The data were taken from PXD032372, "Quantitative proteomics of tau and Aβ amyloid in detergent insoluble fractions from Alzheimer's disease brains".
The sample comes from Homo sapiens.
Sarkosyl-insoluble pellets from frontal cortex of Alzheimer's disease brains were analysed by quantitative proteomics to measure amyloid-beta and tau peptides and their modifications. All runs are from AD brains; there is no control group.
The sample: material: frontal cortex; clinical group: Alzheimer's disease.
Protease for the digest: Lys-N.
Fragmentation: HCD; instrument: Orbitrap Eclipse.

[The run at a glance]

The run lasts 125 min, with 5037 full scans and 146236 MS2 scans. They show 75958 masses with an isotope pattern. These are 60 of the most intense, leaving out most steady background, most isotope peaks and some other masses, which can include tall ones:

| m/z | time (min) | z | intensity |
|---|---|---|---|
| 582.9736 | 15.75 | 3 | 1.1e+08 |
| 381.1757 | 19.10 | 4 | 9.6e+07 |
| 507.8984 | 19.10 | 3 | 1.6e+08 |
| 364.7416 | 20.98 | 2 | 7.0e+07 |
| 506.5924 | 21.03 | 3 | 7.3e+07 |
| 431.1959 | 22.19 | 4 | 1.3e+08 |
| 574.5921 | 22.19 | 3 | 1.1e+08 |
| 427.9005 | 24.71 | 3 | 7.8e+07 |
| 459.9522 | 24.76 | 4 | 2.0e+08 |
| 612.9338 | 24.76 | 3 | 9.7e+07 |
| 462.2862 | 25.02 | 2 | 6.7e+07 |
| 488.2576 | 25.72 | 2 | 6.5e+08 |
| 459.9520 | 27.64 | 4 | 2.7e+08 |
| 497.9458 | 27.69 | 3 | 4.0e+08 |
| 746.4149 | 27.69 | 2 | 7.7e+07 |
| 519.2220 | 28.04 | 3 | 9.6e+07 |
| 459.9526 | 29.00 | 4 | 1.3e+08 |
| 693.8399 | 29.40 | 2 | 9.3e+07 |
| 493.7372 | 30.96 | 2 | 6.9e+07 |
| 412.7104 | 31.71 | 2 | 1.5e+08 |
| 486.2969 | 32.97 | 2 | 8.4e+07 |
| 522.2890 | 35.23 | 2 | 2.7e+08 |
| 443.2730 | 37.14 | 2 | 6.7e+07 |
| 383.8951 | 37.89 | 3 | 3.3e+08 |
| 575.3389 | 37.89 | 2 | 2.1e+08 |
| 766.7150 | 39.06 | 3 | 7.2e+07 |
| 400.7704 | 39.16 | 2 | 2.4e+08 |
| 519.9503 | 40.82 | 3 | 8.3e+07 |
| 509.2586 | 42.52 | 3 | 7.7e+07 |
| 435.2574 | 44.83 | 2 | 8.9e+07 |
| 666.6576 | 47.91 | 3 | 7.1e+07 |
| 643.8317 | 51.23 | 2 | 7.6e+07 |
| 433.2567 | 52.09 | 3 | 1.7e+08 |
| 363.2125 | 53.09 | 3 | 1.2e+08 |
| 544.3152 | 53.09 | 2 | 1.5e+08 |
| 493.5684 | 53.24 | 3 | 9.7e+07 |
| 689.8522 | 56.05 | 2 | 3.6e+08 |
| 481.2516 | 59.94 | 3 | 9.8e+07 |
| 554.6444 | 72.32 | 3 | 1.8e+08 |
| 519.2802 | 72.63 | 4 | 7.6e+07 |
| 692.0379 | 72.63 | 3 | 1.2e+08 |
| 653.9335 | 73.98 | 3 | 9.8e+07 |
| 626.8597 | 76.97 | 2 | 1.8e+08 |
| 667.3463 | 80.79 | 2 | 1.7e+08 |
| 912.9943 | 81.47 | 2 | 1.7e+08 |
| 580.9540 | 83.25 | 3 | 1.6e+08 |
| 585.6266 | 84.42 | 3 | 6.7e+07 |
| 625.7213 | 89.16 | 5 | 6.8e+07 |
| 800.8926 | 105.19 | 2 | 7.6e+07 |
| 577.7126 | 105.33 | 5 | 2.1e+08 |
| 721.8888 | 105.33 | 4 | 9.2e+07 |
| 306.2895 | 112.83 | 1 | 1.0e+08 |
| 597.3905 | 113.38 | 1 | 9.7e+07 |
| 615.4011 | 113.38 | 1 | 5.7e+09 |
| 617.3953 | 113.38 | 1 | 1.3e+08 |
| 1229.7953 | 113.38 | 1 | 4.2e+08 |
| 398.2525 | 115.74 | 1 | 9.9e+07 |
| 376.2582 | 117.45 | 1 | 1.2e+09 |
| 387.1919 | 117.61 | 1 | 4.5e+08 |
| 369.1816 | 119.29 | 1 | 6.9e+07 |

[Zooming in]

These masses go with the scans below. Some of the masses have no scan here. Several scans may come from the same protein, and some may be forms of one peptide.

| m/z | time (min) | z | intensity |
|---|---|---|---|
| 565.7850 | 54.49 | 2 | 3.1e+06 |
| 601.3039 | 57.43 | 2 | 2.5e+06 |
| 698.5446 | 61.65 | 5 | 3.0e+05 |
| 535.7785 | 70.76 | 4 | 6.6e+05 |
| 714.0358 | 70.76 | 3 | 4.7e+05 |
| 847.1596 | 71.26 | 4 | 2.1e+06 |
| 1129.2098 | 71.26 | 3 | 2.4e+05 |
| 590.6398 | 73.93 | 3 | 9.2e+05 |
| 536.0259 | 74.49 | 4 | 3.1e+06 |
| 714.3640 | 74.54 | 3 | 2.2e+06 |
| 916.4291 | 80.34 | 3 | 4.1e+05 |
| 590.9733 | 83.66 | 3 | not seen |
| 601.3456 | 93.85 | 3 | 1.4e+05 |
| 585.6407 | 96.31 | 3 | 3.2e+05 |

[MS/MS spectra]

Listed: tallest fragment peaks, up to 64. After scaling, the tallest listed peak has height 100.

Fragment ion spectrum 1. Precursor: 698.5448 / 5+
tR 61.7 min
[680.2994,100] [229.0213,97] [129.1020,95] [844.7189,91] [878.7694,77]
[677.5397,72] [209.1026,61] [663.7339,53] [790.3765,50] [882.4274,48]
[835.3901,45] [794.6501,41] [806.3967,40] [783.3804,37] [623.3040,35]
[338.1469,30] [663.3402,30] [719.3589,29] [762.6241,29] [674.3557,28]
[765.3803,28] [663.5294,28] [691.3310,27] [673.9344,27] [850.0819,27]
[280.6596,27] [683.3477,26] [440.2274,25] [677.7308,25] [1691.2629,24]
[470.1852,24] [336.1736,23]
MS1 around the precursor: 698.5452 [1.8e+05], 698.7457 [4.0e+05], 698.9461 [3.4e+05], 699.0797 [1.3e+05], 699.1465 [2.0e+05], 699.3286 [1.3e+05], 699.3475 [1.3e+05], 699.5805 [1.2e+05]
ID: unknown

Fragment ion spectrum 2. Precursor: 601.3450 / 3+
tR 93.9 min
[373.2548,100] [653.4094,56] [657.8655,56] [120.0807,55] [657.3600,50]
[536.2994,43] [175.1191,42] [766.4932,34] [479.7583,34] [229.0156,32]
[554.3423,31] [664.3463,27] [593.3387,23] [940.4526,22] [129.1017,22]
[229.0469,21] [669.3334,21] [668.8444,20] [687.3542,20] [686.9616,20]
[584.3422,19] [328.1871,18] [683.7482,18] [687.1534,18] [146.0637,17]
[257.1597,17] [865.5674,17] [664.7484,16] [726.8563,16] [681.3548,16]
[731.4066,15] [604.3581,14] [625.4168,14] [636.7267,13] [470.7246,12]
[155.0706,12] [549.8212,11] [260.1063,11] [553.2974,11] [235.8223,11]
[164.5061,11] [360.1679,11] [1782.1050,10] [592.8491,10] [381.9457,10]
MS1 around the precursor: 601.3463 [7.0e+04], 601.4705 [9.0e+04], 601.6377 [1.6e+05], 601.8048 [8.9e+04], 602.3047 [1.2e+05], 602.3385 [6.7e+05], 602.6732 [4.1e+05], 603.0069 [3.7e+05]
ID: KPQIHPQEIIEFPIL [very likely, 90%]
Peaks accounted for: [(657.8655, "b11²⁺ iso1"), (120.0807, "immonium F"), (657.3600, "b11²⁺"), (536.2994, "b9²⁺"), (479.7583, "b8²⁺"), (604.3581, "b5"), (592.8491, "b10²⁺")]

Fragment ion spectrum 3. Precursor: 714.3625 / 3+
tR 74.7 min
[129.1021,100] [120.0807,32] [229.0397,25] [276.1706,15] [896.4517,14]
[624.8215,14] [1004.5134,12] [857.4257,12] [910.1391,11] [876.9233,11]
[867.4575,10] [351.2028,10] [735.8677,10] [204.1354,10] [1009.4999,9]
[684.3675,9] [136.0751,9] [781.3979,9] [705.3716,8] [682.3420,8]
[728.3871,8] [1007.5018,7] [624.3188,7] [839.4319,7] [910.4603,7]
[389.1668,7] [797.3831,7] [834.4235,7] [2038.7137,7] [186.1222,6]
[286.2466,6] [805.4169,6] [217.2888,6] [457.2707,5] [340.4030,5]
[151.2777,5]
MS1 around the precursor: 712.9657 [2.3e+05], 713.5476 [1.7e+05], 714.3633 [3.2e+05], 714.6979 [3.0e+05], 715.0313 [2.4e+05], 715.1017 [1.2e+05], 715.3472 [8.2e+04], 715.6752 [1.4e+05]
ID: KGTAVVN[Deamidated]GEFKDLSLDDFKG [very likely, 95%]
Peaks accounted for: [(120.0807, "immonium F"), (1004.5134, "b10"), (857.4257, "b9"), (351.2028, "y3"), (735.8677, "y13²⁺"), (204.1354, "y2"), (1009.4999, "y9"), (728.3871, "b8"), (624.3188, "b12²⁺"), (839.4319, "b9-H2O"), (186.1222, "b2"), (457.2707, "b5")]

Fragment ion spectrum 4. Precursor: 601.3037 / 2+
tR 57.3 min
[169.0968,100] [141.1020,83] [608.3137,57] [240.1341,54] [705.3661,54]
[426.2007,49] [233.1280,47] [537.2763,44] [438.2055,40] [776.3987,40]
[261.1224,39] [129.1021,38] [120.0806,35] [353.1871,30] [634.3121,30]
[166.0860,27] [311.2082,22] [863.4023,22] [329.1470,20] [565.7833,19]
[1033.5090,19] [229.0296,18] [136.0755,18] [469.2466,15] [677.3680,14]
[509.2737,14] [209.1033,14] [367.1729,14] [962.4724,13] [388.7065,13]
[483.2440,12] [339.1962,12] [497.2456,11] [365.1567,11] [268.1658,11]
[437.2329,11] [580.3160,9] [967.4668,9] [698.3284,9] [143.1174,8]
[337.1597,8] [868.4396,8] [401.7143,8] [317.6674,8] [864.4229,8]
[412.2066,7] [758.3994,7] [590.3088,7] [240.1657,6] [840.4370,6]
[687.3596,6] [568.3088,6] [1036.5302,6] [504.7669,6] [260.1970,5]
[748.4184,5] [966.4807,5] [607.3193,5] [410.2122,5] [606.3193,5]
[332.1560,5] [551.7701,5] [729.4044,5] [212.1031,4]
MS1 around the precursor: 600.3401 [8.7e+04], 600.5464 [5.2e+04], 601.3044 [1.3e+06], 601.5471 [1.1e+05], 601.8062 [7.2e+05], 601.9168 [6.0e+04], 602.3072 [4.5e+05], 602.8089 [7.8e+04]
ID: APAVTQHAPYF [near certain, 99%]
Peaks accounted for: [(169.0968, "b2"), (141.1020, "a2"), (240.1341, "b3"), (705.3661, "b7"), (426.2007, "y3"), (233.1280, "internal-PY-CO"), (438.2055, "internal-TQHA"), (776.3987, "b8"), (261.1224, "internal-PY"), (120.0806, "immonium F"), (353.1871, "b7²⁺"), (166.0860, "y1"), (863.4023, "y7"), (329.1470, "y2"), (565.7833, "y10²⁺"), (1033.5090, "y9"), (136.0755, "immonium Y"), (677.3680, "a7"), (209.1033, "internal-HA"), (367.1729, "internal-TQH"), (962.4724, "y8"), (388.7065, "b8²⁺"), (268.1658, "internal-PAV"), (437.2329, "b9²⁺"), (337.1597, "internal-QHA"), (758.3994, "b8-H2O"), (687.3596, "b7-H2O"), (568.3088, "b6")]

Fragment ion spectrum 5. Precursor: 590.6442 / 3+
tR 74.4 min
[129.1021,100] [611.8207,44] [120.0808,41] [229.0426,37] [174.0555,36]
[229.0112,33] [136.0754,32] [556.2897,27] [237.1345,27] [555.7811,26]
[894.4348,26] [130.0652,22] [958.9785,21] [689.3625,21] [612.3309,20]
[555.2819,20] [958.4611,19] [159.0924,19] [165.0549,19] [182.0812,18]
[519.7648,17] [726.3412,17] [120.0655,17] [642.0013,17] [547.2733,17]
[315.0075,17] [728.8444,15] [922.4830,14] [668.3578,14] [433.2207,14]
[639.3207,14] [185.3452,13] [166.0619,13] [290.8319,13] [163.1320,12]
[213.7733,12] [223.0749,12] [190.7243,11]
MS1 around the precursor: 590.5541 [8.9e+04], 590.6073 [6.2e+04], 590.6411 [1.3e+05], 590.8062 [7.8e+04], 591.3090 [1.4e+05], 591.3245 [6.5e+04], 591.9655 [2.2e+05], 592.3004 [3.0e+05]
ID: KNGGLGHM[Oxidation]NIALLSDLT [very likely, 90%]
Peaks accounted for: [(611.8207, "b12²⁺"), (555.7811, "b11²⁺ iso1"), (555.2819, "b11²⁺"), (519.7648, "b10²⁺"), (120.0655, "y1"), (668.3578, "b13²⁺")]

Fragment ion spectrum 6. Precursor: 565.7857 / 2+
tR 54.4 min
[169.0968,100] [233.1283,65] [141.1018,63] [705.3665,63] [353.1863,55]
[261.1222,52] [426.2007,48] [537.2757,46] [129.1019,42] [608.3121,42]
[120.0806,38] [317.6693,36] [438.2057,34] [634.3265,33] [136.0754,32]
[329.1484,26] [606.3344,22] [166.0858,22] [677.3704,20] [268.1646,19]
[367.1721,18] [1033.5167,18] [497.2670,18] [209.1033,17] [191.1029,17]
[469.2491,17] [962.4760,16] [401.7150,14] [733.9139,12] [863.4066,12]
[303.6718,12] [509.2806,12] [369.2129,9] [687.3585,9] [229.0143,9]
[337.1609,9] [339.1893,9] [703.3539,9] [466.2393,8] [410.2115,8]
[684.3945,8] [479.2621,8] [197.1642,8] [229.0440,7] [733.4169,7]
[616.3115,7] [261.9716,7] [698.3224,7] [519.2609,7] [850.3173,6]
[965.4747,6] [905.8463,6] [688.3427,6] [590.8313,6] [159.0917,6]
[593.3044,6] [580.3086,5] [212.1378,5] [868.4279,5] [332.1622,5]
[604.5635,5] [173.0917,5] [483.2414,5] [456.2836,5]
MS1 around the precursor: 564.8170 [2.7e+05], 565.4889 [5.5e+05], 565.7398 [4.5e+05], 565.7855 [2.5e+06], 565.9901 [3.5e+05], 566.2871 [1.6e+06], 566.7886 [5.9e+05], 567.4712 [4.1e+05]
Relative to scan 4, this peptide measures about 71.04 Da lighter. Recurring here: scan 4's y1, y2, y3, y7, y8 and y9. Moved by the same mass, divided by the ion's charge: scan 4's b3 to 169.0968 (b2 here), b6 to 497.2670 (b5 here), b7 to 634.3265 (b6 here), b7²⁺ to 317.6693 (b6²⁺ here), b8 to 705.3665 (b7 here).
ID: PAVTQHAPYF [near certain, 99%]
Peaks accounted for: [(169.0968, "b2"), (233.1283, "internal-PY-CO"), (141.1018, "a2"), (705.3665, "b7"), (353.1863, "b7²⁺"), (261.1222, "internal-PY"), (426.2007, "y3"), (120.0806, "immonium F"), (317.6693, "b6²⁺"), (438.2057, "internal-TQHA"), (634.3265, "b6"), (136.0754, "immonium Y"), (329.1484, "y2"), (606.3344, "a6"), (166.0858, "y1"), (677.3704, "a7"), (268.1646, "b3"), (367.1721, "internal-TQH"), (1033.5167, "y9"), (497.2670, "b5"), (209.1033, "internal-HA"), (962.4760, "y8"), (401.7150, "b8²⁺"), (863.4066, "y7"), (369.2129, "b4"), (687.3585, "b7-H2O"), (337.1609, "internal-QHA"), (466.2393, "internal-VTQH"), (479.2621, "b5-H2O"), (616.3115, "b6-H2O"), (965.4747, "b9"), (688.3427, "b7-NH3"), (332.1622, "internal-APY"), (483.2414, "b9²⁺")]

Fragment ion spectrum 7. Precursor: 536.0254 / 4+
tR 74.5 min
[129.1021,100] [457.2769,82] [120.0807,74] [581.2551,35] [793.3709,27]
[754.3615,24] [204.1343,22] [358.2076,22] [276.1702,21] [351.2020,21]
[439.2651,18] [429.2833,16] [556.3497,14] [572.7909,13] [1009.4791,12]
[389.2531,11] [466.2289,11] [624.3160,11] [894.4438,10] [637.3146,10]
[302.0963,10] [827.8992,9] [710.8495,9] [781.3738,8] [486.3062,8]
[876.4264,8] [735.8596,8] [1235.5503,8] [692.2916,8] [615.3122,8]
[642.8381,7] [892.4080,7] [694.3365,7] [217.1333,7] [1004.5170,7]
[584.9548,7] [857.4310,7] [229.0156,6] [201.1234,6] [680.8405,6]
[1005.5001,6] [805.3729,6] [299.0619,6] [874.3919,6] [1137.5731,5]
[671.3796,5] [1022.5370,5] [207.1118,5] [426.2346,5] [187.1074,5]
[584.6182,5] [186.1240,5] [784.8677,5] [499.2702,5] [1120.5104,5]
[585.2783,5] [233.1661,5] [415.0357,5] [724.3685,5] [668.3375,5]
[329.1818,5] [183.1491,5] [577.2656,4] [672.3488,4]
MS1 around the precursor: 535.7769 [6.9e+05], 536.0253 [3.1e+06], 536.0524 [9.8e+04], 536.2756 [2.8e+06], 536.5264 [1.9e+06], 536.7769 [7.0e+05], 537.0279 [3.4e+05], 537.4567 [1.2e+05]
Same neutral mass as scan 3, in a different charge state and at about the same time. Shared peaks include scan 3's b5, b9, b10, b12²⁺, y2, y3, y9 and y13²⁺.
ID: KGTAVVN[Deamidated]GEFKDLSLDDFKG [near certain, 99%]
Peaks accounted for: [(457.2769, "b5"), (120.0807, "immonium F"), (581.2551, "y5"), (793.3709, "y14²⁺"), (204.1343, "y2"), (358.2076, "b4"), (276.1702, "internal-FK"), (351.2020, "y3"), (439.2651, "b5-H2O"), (429.2833, "a5"), (556.3497, "b6"), (1009.4791, "y9"), (466.2289, "y4"), (624.3160, "b12²⁺"), (894.4438, "y8"), (302.0963, "internal-N[Deamidated]GE"), (781.3738, "y7"), (735.8596, "y13²⁺"), (615.3122, "b12-H2O²⁺"), (642.8381, "y11²⁺"), (694.3365, "y6"), (1004.5170, "b10"), (857.4310, "b9"), (201.1234, "internal-LS"), (1137.5731, "y10"), (671.3796, "b7"), (187.1074, "y2-NH3"), (186.1240, "b2"), (784.8677, "y14-NH3²⁺"), (724.3685, "b14²⁺"), (329.1818, "internal-GTAV"), (672.3488, "b13-NH3²⁺")]

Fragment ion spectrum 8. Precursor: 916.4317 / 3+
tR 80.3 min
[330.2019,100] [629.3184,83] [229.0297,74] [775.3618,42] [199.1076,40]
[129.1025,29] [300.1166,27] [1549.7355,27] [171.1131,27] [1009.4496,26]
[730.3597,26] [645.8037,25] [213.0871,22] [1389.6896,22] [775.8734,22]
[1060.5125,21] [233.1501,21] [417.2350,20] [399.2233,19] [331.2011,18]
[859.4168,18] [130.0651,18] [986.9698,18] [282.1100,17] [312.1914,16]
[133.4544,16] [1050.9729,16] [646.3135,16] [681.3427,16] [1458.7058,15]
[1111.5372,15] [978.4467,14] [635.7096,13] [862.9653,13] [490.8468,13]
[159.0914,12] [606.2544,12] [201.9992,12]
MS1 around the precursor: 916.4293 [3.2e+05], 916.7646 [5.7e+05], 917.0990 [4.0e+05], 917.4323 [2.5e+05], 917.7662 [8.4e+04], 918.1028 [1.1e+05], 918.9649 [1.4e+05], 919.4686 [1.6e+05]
ID: KAFQYVETHGEVC[Carbamidomethyl]PANWTPDSPTI [very likely, 90%]
Peaks accounted for: [(330.2019, "y3"), (629.3184, "y6"), (775.3618, "b13²⁺"), (199.1076, "internal-TP"), (1549.7355, "b13"), (171.1131, "internal-TP-CO"), (1009.4496, "b17²⁺"), (730.3597, "y7"), (645.8037, "b11²⁺"), (213.0871, "internal-PD"), (1389.6896, "b12"), (233.1501, "y2"), (417.2350, "y4"), (399.2233, "y4-H2O"), (859.4168, "b15²⁺"), (312.1914, "y3-H2O"), (1050.9729, "b18-H2O²⁺"), (159.0914, "immonium W")]

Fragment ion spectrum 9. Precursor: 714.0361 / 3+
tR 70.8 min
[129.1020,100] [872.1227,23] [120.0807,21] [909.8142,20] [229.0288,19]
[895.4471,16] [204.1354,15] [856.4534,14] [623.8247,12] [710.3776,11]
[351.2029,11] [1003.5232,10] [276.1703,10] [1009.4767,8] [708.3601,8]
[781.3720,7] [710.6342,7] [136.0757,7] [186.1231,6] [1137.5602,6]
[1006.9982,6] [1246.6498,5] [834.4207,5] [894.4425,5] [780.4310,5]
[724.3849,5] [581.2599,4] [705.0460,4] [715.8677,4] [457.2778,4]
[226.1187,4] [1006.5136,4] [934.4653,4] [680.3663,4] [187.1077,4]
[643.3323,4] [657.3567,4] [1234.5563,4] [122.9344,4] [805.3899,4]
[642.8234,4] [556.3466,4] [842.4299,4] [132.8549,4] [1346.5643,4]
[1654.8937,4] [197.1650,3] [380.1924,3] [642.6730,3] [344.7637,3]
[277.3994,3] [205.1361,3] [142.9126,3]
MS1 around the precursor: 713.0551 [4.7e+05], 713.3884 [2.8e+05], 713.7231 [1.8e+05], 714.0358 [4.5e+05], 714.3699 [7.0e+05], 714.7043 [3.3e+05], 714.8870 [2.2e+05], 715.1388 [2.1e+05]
Relative to scan 3, this peptide measures about 0.98 Da lighter. The peaks in common include scan 3's b2, b5, y2 and y3. Moved by the same mass, divided by the ion's charge: that scan's b9 to 856.4534, b10 to 1003.5232, b12²⁺ to 623.8247.
ID: KGTAVVNGEFKDLSLDDFKG [near certain, 99%]
Peaks accounted for: [(120.0807, "immonium F"), (895.4471, "b17²⁺"), (204.1354, "y2"), (856.4534, "b9"), (623.8247, "b12²⁺"), (710.3776, "b8-NH3"), (351.2029, "y3"), (1003.5232, "b10"), (276.1703, "internal-FK"), (1009.4767, "y9"), (708.3601, "p-NH3³⁺"), (781.3720, "y7"), (186.1231, "b2"), (1137.5602, "y10"), (1246.6498, "b12"), (894.4425, "y8"), (780.4310, "b15²⁺"), (581.2599, "y5"), (457.2778, "b5"), (1006.5136, "y19²⁺"), (680.3663, "b13²⁺"), (187.1077, "y2-NH3"), (642.8234, "y11²⁺"), (556.3466, "b6"), (842.4299, "y15²⁺")]

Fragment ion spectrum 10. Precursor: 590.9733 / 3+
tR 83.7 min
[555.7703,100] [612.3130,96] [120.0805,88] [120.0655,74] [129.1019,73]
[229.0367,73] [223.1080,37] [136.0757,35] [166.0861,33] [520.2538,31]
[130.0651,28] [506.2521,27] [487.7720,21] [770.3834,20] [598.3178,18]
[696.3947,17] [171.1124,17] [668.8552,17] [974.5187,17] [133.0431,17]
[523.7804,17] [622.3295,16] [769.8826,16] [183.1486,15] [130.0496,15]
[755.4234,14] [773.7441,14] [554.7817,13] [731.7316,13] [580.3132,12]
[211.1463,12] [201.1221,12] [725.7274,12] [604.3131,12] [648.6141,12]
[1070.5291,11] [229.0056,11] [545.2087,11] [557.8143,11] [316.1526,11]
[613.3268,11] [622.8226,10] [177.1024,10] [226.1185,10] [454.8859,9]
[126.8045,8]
Compared with scan 5, the neutral mass is about 0.99 Da heavier. Recurring here: scan 5's y1. Shifted by that mass, divided by the ion's charge: that scan's b10²⁺ to 520.2538, b11²⁺ to 555.7703, b12²⁺ to 612.3130, b13²⁺ to 668.8552.
ID: KN[Deamidated]GGLGHM[Oxidation]NIALLSDLT [toss-up, 50%]; or KNGGLGHM[Oxidation]N[Deamidated]IALLSDLT [long shot, 20%]
Too few site-determining ions to place the modification firmly.
Peaks accounted for (best match): [(555.7703, "b11²⁺"), (612.3130, "b12²⁺"), (120.0655, "y1"), (520.2538, "b10²⁺"), (770.3834, "b15²⁺ iso1"), (668.8552, "b13²⁺"), (769.8826, "b15²⁺"), (316.1526, "internal-LSD"), (226.1185, "b2-H2O")]

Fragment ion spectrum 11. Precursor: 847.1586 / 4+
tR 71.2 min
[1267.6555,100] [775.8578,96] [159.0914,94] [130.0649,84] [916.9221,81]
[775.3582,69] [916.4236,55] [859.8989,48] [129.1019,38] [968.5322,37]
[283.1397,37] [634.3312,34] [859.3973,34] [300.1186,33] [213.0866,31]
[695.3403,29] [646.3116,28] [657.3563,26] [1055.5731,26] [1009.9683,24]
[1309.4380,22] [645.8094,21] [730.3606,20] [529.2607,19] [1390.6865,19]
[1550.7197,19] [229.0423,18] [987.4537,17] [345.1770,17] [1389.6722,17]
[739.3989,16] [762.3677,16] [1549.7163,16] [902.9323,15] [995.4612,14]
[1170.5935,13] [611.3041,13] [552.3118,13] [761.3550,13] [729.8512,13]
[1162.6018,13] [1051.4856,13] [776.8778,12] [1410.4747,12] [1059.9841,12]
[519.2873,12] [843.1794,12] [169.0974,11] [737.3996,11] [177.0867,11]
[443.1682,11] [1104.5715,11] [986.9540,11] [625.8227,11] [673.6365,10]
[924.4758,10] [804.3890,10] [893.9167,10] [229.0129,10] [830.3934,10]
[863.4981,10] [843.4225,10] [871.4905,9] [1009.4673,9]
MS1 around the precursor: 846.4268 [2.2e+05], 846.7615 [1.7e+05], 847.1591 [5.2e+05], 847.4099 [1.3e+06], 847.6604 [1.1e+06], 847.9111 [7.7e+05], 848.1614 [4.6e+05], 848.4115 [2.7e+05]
Compared with scan 8, the neutral mass is about 638.33 Da heavier. The peaks in common include that scan's b11²⁺, b12, b13, b13²⁺, b15²⁺ and b17²⁺. Moved by the same mass: scan 8's y2 to 871.4905 (y9 here), y3 to 968.5322 (y10 here), y4 to 1055.5731 (y11 here), y6 to 1267.6555 (y13 here).
ID: KAFQYVETHGEVC[Carbamidomethyl]PANWTPDSPTIKPSPAAS [near certain, 99%]
Peaks accounted for: [(1267.6555, "y13"), (775.8578, "b13²⁺ iso1"), (159.0914, "immonium W"), (916.9221, "b16²⁺ iso1"), (775.3582, "b13²⁺"), (916.4236, "b16²⁺"), (859.8989, "b15²⁺ iso1"), (968.5322, "y10"), (283.1397, "internal-PAN"), (634.3312, "y13²⁺"), (859.3973, "b15²⁺"), (300.1186, "internal-PDS"), (213.0866, "internal-PD"), (695.3403, "b12²⁺"), (646.3116, "b11²⁺ iso1"), (657.3563, "y7"), (1055.5731, "y11"), (645.8094, "b11²⁺"), (529.2607, "y6"), (1390.6865, "b12 iso1"), (1550.7197, "b13 iso1"), (345.1770, "y4"), (1389.6722, "b12"), (1549.7163, "b13"), (1170.5935, "y12"), (611.3041, "internal-PDSPTI"), (1051.4856, "b18-NH3²⁺"), (1059.9841, "b18²⁺"), (519.2873, "y11-H2O²⁺"), (169.0974, "internal-PA"), (737.3996, "b6"), (177.0867, "y2"), (443.1682, "internal-C[Carbamidomethyl]PAN"), (625.8227, "y13-NH3²⁺"), (871.4905, "y9"), (1009.4673, "b17²⁺")]

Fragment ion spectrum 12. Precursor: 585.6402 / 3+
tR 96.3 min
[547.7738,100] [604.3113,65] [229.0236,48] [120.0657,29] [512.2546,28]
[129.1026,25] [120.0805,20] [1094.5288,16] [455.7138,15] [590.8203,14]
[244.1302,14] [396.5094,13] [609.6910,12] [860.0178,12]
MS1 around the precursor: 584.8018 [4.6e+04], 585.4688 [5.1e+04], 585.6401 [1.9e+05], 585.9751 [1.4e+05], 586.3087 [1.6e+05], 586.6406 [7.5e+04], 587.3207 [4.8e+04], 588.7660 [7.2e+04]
Compared with scan 5, the neutral mass is about 15.01 Da lighter. Shared peaks include that scan's y1. Shifted by that mass, divided by the ion's charge: scan 5's b10²⁺ to 512.2546, b11²⁺ to 547.7738, b12²⁺ to 604.3113.
ID: KN[Deamidated]GGLGHMNIALLSDLT [likely, 80%]
Peaks accounted for: [(547.7738, "b11²⁺"), (604.3113, "b12²⁺"), (120.0657, "y1"), (512.2546, "b10²⁺"), (1094.5288, "b11"), (455.7138, "b9²⁺"), (244.1302, "b2")]

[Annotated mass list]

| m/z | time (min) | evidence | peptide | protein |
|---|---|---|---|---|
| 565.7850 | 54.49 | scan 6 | PAVTQHAPYF | PRDX3 |
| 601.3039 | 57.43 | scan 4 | APAVTQHAPYF | PRDX3 |
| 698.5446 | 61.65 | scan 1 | unlabelled | - |
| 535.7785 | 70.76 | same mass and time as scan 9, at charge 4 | KGTAVVNGEFKDLSLDDFKG | PRDX3 |
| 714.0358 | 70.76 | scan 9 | KGTAVVNGEFKDLSLDDFKG | PRDX3 |
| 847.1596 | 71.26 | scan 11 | KAFQYVETHGEVC[Carbamidomethyl]PANWTPDSPTIKPSPAAS | PRDX3 |
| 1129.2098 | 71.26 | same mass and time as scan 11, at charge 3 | KAFQYVETHGEVC[Carbamidomethyl]PANWTPDSPTIKPSPAAS | PRDX3 |
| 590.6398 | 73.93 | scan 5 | KNGGLGHM[Oxidation]NIALLSDLT | PRDX3 |
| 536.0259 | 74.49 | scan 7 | KGTAVVN[Deamidated]GEFKDLSLDDFKG | PRDX3 |
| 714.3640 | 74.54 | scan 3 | KGTAVVN[Deamidated]GEFKDLSLDDFKG | PRDX3 |
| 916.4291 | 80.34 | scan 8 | KAFQYVETHGEVC[Carbamidomethyl]PANWTPDSPTI | PRDX3 |
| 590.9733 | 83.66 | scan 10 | KN[Deamidated]GGLGHM[Oxidation]NIALLSDLT (uncertain) | PRDX3, if the peptide is right |
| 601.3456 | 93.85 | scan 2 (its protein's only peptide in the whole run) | KPQIHPQEIIEFPIL | ERI3 (rests on one peptide) |
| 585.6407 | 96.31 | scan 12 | KN[Deamidated]GGLGHMNIALLSDLT (uncertain) | PRDX3, if the peptide is right |

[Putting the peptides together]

- Scans 3, 4, 5, 6, 7, 8, 9 and 11: 6 peptides of Thioredoxin-dependent peroxide reductase, mitochondrial (PRDX3, P30048). These scans cover residues 62-92, 149-165 and 217-247 of its 256 residues. Scans 10 and 12 may belong here too.